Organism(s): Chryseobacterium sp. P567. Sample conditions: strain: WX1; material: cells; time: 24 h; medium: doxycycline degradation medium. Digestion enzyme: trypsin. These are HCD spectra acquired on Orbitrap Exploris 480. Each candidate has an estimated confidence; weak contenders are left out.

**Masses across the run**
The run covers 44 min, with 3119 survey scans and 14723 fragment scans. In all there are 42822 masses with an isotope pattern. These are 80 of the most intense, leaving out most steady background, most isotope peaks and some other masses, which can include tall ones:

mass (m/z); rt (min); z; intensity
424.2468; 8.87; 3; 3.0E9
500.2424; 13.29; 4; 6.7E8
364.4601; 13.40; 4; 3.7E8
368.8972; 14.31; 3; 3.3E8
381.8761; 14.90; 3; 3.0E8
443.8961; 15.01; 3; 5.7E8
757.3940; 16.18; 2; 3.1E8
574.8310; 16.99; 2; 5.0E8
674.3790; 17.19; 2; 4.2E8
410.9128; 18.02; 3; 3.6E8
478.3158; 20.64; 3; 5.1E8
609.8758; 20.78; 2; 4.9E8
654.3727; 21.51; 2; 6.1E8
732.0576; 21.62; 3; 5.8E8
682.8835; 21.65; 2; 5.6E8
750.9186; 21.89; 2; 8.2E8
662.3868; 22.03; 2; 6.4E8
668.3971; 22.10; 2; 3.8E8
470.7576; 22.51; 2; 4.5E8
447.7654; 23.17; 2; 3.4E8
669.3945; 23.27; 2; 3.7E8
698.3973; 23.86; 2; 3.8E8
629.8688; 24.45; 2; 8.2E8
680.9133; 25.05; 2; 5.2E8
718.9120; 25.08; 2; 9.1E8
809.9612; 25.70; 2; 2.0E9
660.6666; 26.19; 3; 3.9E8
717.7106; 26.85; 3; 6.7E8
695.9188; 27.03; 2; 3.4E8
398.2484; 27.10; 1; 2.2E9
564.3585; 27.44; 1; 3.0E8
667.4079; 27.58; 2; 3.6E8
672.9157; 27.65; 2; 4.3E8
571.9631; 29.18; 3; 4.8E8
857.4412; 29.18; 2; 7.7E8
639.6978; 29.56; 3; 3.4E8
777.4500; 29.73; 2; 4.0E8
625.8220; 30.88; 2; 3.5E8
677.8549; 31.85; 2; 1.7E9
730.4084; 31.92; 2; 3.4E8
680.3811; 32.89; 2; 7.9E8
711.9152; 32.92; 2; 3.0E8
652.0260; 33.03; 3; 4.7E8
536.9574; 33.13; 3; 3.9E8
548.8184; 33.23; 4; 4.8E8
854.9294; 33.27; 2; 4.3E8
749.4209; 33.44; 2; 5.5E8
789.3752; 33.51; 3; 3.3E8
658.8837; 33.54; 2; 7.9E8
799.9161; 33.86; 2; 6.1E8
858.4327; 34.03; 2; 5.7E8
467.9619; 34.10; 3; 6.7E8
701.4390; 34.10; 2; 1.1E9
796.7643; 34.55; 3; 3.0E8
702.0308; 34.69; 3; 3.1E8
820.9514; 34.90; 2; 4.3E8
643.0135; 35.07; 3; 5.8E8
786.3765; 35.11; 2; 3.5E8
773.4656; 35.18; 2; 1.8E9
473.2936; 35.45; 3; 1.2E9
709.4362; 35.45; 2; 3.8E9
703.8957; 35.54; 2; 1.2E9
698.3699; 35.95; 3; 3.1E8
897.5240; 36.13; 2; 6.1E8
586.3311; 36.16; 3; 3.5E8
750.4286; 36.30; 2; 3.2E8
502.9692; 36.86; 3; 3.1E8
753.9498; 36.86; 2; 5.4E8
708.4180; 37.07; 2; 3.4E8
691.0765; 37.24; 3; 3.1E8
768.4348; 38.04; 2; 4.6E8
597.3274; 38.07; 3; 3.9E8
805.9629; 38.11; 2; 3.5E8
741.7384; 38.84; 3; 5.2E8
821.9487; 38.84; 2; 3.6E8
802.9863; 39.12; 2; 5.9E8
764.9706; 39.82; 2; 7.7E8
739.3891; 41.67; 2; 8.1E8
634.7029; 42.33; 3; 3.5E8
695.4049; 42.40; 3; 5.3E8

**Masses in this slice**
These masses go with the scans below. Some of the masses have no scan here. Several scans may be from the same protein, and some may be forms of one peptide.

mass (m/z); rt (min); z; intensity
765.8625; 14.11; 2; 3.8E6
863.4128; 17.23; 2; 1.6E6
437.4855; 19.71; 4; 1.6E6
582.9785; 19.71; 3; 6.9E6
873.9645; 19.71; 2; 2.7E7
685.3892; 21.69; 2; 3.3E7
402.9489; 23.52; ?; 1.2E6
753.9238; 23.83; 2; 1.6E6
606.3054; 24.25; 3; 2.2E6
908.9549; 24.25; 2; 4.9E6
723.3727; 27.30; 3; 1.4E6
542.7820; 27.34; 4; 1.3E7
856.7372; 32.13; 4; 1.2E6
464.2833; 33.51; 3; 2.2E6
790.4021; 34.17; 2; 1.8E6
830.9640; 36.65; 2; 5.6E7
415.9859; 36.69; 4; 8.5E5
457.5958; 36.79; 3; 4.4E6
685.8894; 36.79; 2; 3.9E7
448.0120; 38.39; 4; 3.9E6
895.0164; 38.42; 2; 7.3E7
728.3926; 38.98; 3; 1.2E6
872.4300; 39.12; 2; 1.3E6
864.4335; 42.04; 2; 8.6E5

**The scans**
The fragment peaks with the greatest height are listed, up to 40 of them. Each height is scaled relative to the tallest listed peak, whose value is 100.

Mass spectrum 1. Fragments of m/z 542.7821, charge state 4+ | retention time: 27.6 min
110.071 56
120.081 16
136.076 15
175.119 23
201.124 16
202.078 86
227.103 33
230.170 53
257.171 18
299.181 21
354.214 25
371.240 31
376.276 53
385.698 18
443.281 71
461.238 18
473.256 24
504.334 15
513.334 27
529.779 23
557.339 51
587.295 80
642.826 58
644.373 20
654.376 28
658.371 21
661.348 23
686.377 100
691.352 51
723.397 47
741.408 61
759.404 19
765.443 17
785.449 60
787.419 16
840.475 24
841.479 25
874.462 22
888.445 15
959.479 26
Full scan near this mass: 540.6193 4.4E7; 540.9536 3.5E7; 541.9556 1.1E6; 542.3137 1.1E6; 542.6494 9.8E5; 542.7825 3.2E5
Best candidate: (+229.16)-QDNVTPPEVAEDMHK(+229.16)
P(correct): 0.99
Identified fragments: 110.071 = immonium H | 201.124 = int. VT | 227.103 = int. PE | 230.170 = intact tag | 257.171 = y2^2+ | 376.276 = y1 | 461.238 = y10^3+ | 473.256 = b2 | 513.334 = y2 | 529.779 = y7^2+ | 587.295 = b3 | 642.826 = y9^2+ | 644.373 = y3 | 691.352 = y10^2+ | 759.404 = y4 | 787.419 = b5 | 888.445 = y5 | 959.479 = y6

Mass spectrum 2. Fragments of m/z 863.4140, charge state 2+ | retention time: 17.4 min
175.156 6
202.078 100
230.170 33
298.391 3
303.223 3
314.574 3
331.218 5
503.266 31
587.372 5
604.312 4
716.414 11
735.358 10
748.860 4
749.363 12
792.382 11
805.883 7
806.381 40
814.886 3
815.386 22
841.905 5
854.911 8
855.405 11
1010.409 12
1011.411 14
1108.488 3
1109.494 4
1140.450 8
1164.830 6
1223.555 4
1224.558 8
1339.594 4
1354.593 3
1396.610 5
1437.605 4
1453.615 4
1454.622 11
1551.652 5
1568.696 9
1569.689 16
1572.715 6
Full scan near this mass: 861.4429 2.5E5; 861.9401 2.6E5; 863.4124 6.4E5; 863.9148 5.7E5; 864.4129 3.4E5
Best candidate: (+229.16)-TGDTMC(+57.02)DEK(+229.16)NP
P(correct): 0.99
Identified fragments: 230.170 = intact tag | 303.223 = a1 | 331.218 = b1 | 503.266 = b3 | 587.372 = y3 | 604.312 = b4 | 716.414 = y4 | 735.358 = b5 | 748.860 = b9^2+ | 805.883 = b10^2+ | 854.911 = precursor-17^2+ | 1010.409 = b7 | 1011.411 = b7 iso1 | 1223.555 = y8

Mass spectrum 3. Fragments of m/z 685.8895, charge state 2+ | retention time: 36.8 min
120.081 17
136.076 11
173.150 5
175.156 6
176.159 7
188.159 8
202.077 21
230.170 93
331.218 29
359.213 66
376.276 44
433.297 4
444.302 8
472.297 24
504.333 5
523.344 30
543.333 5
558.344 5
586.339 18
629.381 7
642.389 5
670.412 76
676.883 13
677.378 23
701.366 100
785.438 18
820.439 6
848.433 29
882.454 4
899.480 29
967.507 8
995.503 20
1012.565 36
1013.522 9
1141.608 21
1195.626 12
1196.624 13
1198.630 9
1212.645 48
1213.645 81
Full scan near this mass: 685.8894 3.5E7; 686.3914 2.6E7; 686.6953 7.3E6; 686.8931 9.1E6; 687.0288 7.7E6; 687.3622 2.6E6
Best candidate: (+229.16)-ELNDFFK(+229.16)
P(correct): 0.99
Identified fragments: 120.081 = immonium F | 230.170 = intact tag | 331.218 = a1 | 359.213 = b1 | 376.276 = y1 | 444.302 = a2 | 472.297 = b2 | 523.344 = y2 | 558.344 = a3 | 586.339 = b3 | 670.412 = y3 | 676.883 = precursor-18^2+ | 677.378 = precursor-17^2+ | 701.366 = b4 | 785.438 = y4 | 820.439 = a5 | 848.433 = b5 | 882.454 = y5-17 | 899.480 = y5 | 967.507 = a6 | 995.503 = b6 | 1012.565 = y6

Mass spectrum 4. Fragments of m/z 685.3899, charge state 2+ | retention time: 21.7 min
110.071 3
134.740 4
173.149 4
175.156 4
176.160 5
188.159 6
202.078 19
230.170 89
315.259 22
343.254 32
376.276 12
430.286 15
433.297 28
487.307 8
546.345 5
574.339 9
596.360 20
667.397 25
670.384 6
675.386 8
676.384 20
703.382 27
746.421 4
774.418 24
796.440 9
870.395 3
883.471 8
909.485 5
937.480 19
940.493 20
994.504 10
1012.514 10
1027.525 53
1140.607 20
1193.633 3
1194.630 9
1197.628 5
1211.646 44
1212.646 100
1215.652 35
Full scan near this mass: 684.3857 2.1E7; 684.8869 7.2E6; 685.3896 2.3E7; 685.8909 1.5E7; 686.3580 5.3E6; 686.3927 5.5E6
Best candidate: no peptide assigned

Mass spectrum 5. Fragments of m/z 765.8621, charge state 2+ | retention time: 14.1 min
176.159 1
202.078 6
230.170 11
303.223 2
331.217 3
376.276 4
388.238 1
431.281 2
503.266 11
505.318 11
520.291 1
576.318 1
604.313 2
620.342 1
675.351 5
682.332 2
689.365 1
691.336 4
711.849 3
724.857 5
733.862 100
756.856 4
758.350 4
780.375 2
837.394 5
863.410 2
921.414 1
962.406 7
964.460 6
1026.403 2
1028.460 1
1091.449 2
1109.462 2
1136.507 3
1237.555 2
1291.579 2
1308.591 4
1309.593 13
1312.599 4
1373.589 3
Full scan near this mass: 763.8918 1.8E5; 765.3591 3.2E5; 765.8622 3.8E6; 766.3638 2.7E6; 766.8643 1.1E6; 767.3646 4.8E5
Compared with scan 2, the neutral mass is about 195.10 Da lighter. Shared peaks include scan 2's b1, b3 and b4. Shifted by that mass: scan 2's y8 to 1028.460 (y6 here).
Best candidate: (+229.16)-TGDTM(+15.99)C(+57.02)DEK(+229.16)
P(correct): 0.99
Identified fragments: 230.170 = intact tag | 303.223 = a1 | 331.217 = b1 | 376.276 = y1 | 388.238 = b2 | 503.266 = b3 | 505.318 = y2 | 576.318 = a4 | 604.313 = b4 | 620.342 = y3 | 733.862 = precursor-64^2+ | 756.856 = precursor-18^2+ | 780.375 = y4 | 863.410 = y5-64 | 962.406 = b7-64 | 964.460 = y6-64 | 1026.403 = b7 | 1028.460 = y6 | 1091.449 = b8-64 | 1136.507 = y8-64

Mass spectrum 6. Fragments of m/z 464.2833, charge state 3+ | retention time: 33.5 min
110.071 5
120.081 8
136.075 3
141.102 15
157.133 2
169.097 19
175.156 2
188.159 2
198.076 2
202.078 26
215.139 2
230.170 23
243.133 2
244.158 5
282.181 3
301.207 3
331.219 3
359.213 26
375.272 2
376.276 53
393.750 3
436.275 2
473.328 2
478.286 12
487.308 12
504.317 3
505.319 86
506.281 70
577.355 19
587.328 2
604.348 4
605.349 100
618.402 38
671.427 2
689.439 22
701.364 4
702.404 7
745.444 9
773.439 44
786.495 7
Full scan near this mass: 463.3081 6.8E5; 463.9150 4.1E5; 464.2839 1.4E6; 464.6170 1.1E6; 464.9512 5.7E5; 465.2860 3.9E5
Best candidate: (+229.16)-EFVPAIEK(+229.16)
P(correct): 0.99
Identified fragments: 120.081 = immonium F | 141.102 = int. PA-28 | 169.097 = int. PA | 215.139 = int. IE-28 | 230.170 = intact tag | 243.133 = int. IE | 244.158 = y2-18^2+ | 282.181 = int. PAI | 331.219 = a1 | 359.213 = b1 | 376.276 = y1 | 393.750 = y5^2+ | 478.286 = a2 | 487.308 = y2-18 | 505.319 = y2 | 506.281 = b2 | 577.355 = a3 | 605.349 = b3 | 618.402 = y3 | 671.427 = y4-18 | 689.439 = y4 | 702.404 = b4 | 745.444 = a5 | 773.439 = b5 | 786.495 = y5

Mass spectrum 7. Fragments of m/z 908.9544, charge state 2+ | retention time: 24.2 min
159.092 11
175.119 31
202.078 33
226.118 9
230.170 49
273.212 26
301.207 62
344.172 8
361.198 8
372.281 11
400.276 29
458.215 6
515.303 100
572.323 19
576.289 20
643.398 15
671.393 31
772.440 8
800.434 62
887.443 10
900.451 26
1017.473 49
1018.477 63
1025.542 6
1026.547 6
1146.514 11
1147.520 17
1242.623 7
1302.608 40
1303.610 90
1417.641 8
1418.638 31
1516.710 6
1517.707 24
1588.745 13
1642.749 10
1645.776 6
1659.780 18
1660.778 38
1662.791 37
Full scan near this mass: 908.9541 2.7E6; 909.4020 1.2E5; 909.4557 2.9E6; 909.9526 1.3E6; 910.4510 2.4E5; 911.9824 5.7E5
Best candidate: (+229.16)-AVDGVEPQSETNWR
P(correct): 0.99
Identified fragments: 159.092 = immonium W | 175.119 = y1 | 226.118 = int. PQ | 230.170 = intact tag | 273.212 = a1 | 301.207 = b1 | 344.172 = y2-17 | 361.198 = y2 | 372.281 = a2 | 400.276 = b2 | 458.215 = y3-17 | 515.303 = b3 | 572.323 = b4 | 576.289 = y4 | 643.398 = a5 | 671.393 = b5 | 772.440 = a6 | 800.434 = b6 | 1017.473 = y8 | 1025.542 = b8 | 1026.547 = b8 iso1 | 1146.514 = y9 | 1302.608 = y11 | 1417.641 = y12 | 1516.710 = y13

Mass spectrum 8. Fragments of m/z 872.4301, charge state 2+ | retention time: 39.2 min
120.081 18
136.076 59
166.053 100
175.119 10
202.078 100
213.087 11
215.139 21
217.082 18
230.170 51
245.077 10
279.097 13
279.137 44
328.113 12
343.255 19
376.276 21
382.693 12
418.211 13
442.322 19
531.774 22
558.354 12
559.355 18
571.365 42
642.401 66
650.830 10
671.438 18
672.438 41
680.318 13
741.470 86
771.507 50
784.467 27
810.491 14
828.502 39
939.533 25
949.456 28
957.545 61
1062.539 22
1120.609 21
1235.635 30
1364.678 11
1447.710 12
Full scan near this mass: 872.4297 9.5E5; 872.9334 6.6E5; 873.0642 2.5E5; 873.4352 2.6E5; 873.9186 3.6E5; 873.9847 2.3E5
Best candidate: (+229.16)-LVEAVSEYDETLM(+15.99)
P(correct): 0.99
Identified fragments: 136.076 = immonium Y | 166.053 = y1 | 215.139 = y2-64 | 217.082 = int. SE | 230.170 = intact tag | 245.077 = int. DE | 279.097 = int. YD | 279.137 = y2 | 343.255 = b1 | 442.322 = b2 | 571.365 = b3 | 642.401 = b4 | 741.470 = b5 | 810.491 = b6-18 | 828.502 = b6 | 939.533 = b7-18 | 957.545 = b7 | 1120.609 = b8 | 1235.635 = b9 | 1364.678 = b10 | 1447.710 = b11-18

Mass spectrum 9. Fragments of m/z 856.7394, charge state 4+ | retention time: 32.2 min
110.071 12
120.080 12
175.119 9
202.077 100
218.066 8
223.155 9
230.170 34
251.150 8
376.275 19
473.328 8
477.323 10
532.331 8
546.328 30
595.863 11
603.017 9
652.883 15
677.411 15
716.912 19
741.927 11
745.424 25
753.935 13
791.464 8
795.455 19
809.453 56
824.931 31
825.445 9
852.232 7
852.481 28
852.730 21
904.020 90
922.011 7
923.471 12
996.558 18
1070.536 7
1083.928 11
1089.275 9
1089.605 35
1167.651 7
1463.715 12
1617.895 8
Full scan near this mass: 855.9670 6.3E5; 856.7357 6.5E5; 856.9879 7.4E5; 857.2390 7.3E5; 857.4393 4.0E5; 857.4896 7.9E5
Best candidate: (+229.16)-EFK(+229.16)VEVNQGQPQVEYK(+229.16)ENLTK(+229.16)
P(correct): 0.99
Identified fragments: 120.080 = immonium F | 230.170 = intact tag | 376.275 = y1 | 477.323 = y2 | 546.328 = b5^2+ | 595.863 = b6^2+ | 603.017 = y11^3+ | 652.883 = b7^2+ | 677.411 = y7^2+ | 716.912 = b8^2+ | 741.927 = y8^2+ | 745.424 = b9^2+ | 791.464 = y9^2+ | 809.453 = b10^2+ | 852.232 = precursor-18^4+ | 852.481 = precursor-17^4+ | 852.730 = precursor-17^4+ iso1 | 904.020 = y11^2+ | 922.011 = b12^2+ | 996.558 = y13^2+ | 1617.895 = b10

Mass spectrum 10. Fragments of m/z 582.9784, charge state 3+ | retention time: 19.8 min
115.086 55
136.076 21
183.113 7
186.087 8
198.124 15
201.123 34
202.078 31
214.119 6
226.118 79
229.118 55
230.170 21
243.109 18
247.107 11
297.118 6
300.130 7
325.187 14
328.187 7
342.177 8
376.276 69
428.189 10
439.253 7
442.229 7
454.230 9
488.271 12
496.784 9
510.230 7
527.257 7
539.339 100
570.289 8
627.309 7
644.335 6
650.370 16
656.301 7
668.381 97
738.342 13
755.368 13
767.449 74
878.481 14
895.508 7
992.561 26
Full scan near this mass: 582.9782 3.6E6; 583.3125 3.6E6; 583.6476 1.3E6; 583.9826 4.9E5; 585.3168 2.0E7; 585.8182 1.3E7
Best candidate: VEVNQGQPQVEYK(+229.16)
P(correct): 0.99
Identified fragments: 136.076 = immonium Y | 186.087 = int. QG | 198.124 = int. QP-28 | 201.123 = a2 | 214.119 = int. VN | 226.118 = int. QP | 229.118 = b2 | 230.170 = intact tag | 243.109 = int. NQ | 300.130 = int. NQG | 325.187 = int. PQV | 328.187 = b3 | 342.177 = int. VNQ | 376.276 = y1 | 428.189 = int. NQGQ | 439.253 = y5-18^2+ | 442.229 = b4 | 454.230 = int. PQVE | 488.271 = y6-17^2+ | 496.784 = y6^2+ | 539.339 = y2 | 570.289 = b5 | 627.309 = b6 | 650.370 = y3-18 | 668.381 = y3 | 738.342 = b7-17 | 755.368 = b7 | 767.449 = y4 | 878.481 = y5-17 | 895.508 = y5 | 992.561 = y6

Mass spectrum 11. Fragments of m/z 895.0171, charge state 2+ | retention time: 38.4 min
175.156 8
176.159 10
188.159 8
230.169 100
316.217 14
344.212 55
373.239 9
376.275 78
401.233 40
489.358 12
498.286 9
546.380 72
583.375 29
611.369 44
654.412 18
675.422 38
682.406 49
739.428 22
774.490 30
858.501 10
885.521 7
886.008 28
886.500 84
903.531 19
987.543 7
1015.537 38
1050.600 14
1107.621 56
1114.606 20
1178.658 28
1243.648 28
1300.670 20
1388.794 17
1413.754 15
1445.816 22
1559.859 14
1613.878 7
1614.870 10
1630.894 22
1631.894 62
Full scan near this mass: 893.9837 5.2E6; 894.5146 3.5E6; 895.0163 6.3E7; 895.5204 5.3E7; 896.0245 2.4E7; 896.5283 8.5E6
Best candidate: (+229.16)-NGPLAGFEVEGIK(+229.16)
P(correct): 0.99
Identified fragments: 230.169 = intact tag | 316.217 = a1 | 344.212 = b1 | 373.239 = a2 | 376.275 = y1 | 401.233 = b2 | 489.358 = y2 | 498.286 = b3 | 546.380 = y3 | 583.375 = a4 | 611.369 = b4 | 654.412 = a5 | 675.422 = y4 | 682.406 = b5 | 739.428 = b6 | 774.490 = y5 | 858.501 = a7 | 885.521 = y6-18 | 886.008 = precursor-18^2+ | 886.500 = b7 | 903.531 = y6 | 987.543 = a8 | 1015.537 = b8 | 1050.600 = y7 | 1107.621 = y8 | 1114.606 = b9 | 1178.658 = y9 | 1243.648 = b10 | 1300.670 = b11 | 1388.794 = y11 | 1413.754 = b12 | 1445.816 = y12

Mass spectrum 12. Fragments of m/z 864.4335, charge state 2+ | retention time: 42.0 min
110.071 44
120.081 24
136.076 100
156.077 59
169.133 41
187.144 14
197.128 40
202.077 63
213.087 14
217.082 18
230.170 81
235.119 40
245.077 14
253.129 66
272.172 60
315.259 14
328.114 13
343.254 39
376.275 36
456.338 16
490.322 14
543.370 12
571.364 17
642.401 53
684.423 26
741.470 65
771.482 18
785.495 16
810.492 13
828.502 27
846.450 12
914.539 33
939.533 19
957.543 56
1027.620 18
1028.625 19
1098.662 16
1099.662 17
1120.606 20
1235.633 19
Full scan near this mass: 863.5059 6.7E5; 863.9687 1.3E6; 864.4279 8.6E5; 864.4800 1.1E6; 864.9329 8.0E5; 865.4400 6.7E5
Compared with scan 8, the neutral mass is about 15.99 Da lighter. Recurring here: that scan's b1, b3, b4, b5, b6, b7, b8 and b9.
Best candidate: (+229.16)-LVEAVSEYDETLM
P(correct): 0.99
Identified fragments: 136.076 = immonium Y | 230.170 = intact tag | 315.259 = a1 | 343.254 = b1 | 543.370 = a3 | 571.364 = b3 | 642.401 = b4 | 741.470 = b5 | 810.492 = b6-18 | 828.502 = b6 | 939.533 = b7-18 | 957.543 = b7 | 1120.606 = b8 | 1235.633 = b9

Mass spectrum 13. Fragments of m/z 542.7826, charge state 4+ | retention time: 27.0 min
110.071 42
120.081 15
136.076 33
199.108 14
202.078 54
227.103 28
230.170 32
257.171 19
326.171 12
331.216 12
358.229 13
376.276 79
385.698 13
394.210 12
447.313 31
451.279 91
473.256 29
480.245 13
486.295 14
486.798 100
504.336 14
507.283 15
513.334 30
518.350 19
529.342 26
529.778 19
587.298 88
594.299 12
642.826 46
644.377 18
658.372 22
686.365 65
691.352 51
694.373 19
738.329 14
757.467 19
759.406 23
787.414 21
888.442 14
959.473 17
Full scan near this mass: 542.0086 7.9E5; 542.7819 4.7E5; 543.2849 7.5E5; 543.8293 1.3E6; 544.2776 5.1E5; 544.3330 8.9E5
The same precursor as scan 1. Recurring here: that scan's y2^2+, y3, y4, y5, y6, y7^2+, y9^2+ and y10^2+.
Best candidate: (+229.16)-QDNVTPPEVAEDMHK(+229.16)
P(correct): 0.99
Identified fragments: 110.071 = immonium H | 199.108 = int. TP | 227.103 = int. PE | 230.170 = intact tag | 257.171 = y2^2+ | 326.171 = int. PEV | 358.229 = b1 | 376.276 = y1 | 473.256 = b2 | 480.245 = y6^2+ | 513.334 = y2 | 529.778 = y7^2+ | 587.298 = b3 | 594.299 = y8^2+ | 642.826 = y9^2+ | 644.377 = y3 | 658.372 = a4 | 686.365 = b4 | 691.352 = y10^2+ | 759.406 = y4 | 787.414 = b5 | 888.442 = y5 | 959.473 = y6

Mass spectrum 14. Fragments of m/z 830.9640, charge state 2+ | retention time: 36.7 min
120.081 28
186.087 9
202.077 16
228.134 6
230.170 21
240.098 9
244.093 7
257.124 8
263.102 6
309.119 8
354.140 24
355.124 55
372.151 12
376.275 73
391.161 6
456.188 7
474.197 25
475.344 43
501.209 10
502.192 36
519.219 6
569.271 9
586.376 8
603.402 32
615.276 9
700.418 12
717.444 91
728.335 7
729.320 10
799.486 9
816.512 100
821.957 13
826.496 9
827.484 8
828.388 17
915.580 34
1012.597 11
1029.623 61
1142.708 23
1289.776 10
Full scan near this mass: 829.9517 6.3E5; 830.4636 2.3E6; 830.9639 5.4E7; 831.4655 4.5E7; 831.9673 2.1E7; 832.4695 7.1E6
Best candidate: QGADFLNVVNQVK(+229.16)
P(correct): 0.99
Identified fragments: 120.081 = immonium F | 186.087 = b2 | 228.134 = int. LN | 230.170 = intact tag | 240.098 = b3-17 | 244.093 = int. GAD | 257.124 = b3 | 263.102 = int. DF | 354.140 = b4-18 | 355.124 = b4-17 | 372.151 = b4 | 376.275 = y1 | 391.161 = int. GADF | 475.344 = y2 | 501.209 = b5-18 | 502.192 = b5-17 | 519.219 = b5 | 586.376 = y3-17 | 603.402 = y3 | 615.276 = b6-17 | 700.418 = y4-17 | 717.444 = y4 | 728.335 = b7-18 | 729.320 = b7-17 | 799.486 = y5-17 | 816.512 = y5 | 821.957 = precursor-18^2+ | 828.388 = b8-17 | 915.580 = y6 | 1012.597 = y7-17 | 1029.623 = y7 | 1142.708 = y8 | 1289.776 = y9

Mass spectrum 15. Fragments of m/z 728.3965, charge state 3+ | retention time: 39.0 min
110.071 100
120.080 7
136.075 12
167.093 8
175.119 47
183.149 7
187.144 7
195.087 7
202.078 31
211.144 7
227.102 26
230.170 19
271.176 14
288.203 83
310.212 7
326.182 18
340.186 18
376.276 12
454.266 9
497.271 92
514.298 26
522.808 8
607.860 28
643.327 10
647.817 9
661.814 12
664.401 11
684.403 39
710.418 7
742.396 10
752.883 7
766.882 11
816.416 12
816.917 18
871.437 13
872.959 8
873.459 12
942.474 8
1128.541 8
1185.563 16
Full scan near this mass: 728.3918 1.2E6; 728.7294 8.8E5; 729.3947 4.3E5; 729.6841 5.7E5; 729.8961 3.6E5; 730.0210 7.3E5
Best candidate: (+229.16)-YSYVEAGEGHPLVLLHGL
P(correct): 0.99
Identified fragments: 110.071 = immonium H | 136.075 = immonium Y | 230.170 = intact tag | 310.212 = int. PLV | 326.182 = y3 | 643.327 = b3 | 661.814 = b10^2+ | 742.396 = b4 | 766.882 = b12^2+ | 816.416 = b13^2+ | 816.917 = b13^2+ iso1 | 871.437 = b5 | 872.959 = b14^2+ | 873.459 = b14^2+ iso1 | 942.474 = b6 | 1128.541 = b8 | 1185.563 = b9

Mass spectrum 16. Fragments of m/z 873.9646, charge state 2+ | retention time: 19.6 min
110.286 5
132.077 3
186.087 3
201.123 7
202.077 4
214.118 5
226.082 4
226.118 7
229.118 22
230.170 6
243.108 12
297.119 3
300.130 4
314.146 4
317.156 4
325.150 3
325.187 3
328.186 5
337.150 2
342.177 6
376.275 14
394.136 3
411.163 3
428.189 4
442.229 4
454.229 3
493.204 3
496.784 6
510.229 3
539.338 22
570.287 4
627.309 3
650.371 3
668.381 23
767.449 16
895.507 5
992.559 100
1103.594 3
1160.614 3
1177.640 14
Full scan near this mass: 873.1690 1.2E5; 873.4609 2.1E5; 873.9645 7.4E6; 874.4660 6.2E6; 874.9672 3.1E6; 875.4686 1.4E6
The same neutral mass as scan 10, at another charge and at about the same time. Shared peaks include scan 10's b6, y1, y2, y3, y4, y5, y6 and y6^2+.
Best candidate: VEVNQGQPQVEYK(+229.16)
P(correct): 0.99
Identified fragments: 186.087 = int. QG | 201.123 = a2 | 214.118 = int. VN | 226.118 = int. QP | 229.118 = b2 | 230.170 = intact tag | 243.108 = int. NQ | 300.130 = int. NQG | 314.146 = int. QGQ | 325.187 = int. PQV | 328.186 = b3 | 342.177 = int. VNQ | 376.275 = y1 | 428.189 = int. NQGQ | 442.229 = b4 | 454.229 = int. PQVE | 496.784 = y6^2+ | 539.338 = y2 | 570.287 = b5 | 627.309 = b6 | 650.371 = y3-18 | 668.381 = y3 | 767.449 = y4 | 895.507 = y5 | 992.559 = y6 | 1103.594 = y7-17 | 1160.614 = y8-17 | 1177.640 = y8

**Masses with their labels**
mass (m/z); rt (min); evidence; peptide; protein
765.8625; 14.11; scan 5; (+229.16)-TGDTM(+15.99)C(+57.02)DEK(+229.16); fusA
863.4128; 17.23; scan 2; (+229.16)-TGDTMC(+57.02)DEK(+229.16)NP; fusA
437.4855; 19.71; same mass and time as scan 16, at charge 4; VEVNQGQPQVEYK(+229.16); fusA
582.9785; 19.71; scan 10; VEVNQGQPQVEYK(+229.16); fusA
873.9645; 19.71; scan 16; VEVNQGQPQVEYK(+229.16); fusA
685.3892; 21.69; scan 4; unknown; -
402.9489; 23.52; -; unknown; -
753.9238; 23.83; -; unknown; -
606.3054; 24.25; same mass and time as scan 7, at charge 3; (+229.16)-AVDGVEPQSETNWR; fusA
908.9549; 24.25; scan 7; (+229.16)-AVDGVEPQSETNWR; fusA
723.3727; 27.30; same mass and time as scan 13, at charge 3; (+229.16)-QDNVTPPEVAEDMHK(+229.16); Alpha/beta hydrolase (A0A1Z3W5W8)
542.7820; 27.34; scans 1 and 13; (+229.16)-QDNVTPPEVAEDMHK(+229.16); Alpha/beta hydrolase (A0A1Z3W5W8)
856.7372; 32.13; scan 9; (+229.16)-EFK(+229.16)VEVNQGQPQVEYK(+229.16)ENLTK(+229.16); fusA
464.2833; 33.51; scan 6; (+229.16)-EFVPAIEK(+229.16); fusA
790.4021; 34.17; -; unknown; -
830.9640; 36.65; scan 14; QGADFLNVVNQVK(+229.16); fusA
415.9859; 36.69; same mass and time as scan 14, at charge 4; QGADFLNVVNQVK(+229.16); fusA
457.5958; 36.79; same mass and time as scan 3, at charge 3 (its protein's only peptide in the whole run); (+229.16)-ELNDFFK(+229.16); Hemin receptor (A0AAD1DXP4) (rests on one peptide)
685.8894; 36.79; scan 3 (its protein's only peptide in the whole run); (+229.16)-ELNDFFK(+229.16); Hemin receptor (A0AAD1DXP4) (rests on one peptide)
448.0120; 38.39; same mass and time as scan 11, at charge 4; (+229.16)-NGPLAGFEVEGIK(+229.16); fusA
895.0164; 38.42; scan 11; (+229.16)-NGPLAGFEVEGIK(+229.16); fusA
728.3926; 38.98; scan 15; (+229.16)-YSYVEAGEGHPLVLLHGL; Alpha/beta hydrolase (A0A1Z3W5W8)
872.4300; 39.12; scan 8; (+229.16)-LVEAVSEYDETLM(+15.99); fusA
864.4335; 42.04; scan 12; (+229.16)-LVEAVSEYDETLM; fusA

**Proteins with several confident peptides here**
- Scans 1, 13 and 15: 2 peptides of Alpha/beta hydrolase (EG352_14450, A0A1Z3W5W8, Chryseobacterium indologenes). These scans cover residues 11-28 and 202-216 of its 253 residues.
- Scans 2, 5, 6, 7, 8, 9, 10, 11, 12, 14 and 16: 9 peptides of Elongation factor G (fusA, A0A0N0ZTG8, Chryseobacterium indologenes). These scans cover residues 119-132, 151-163, 226-238, 397-407, 480-500, 549-556 and 564-576 of its 705 residues.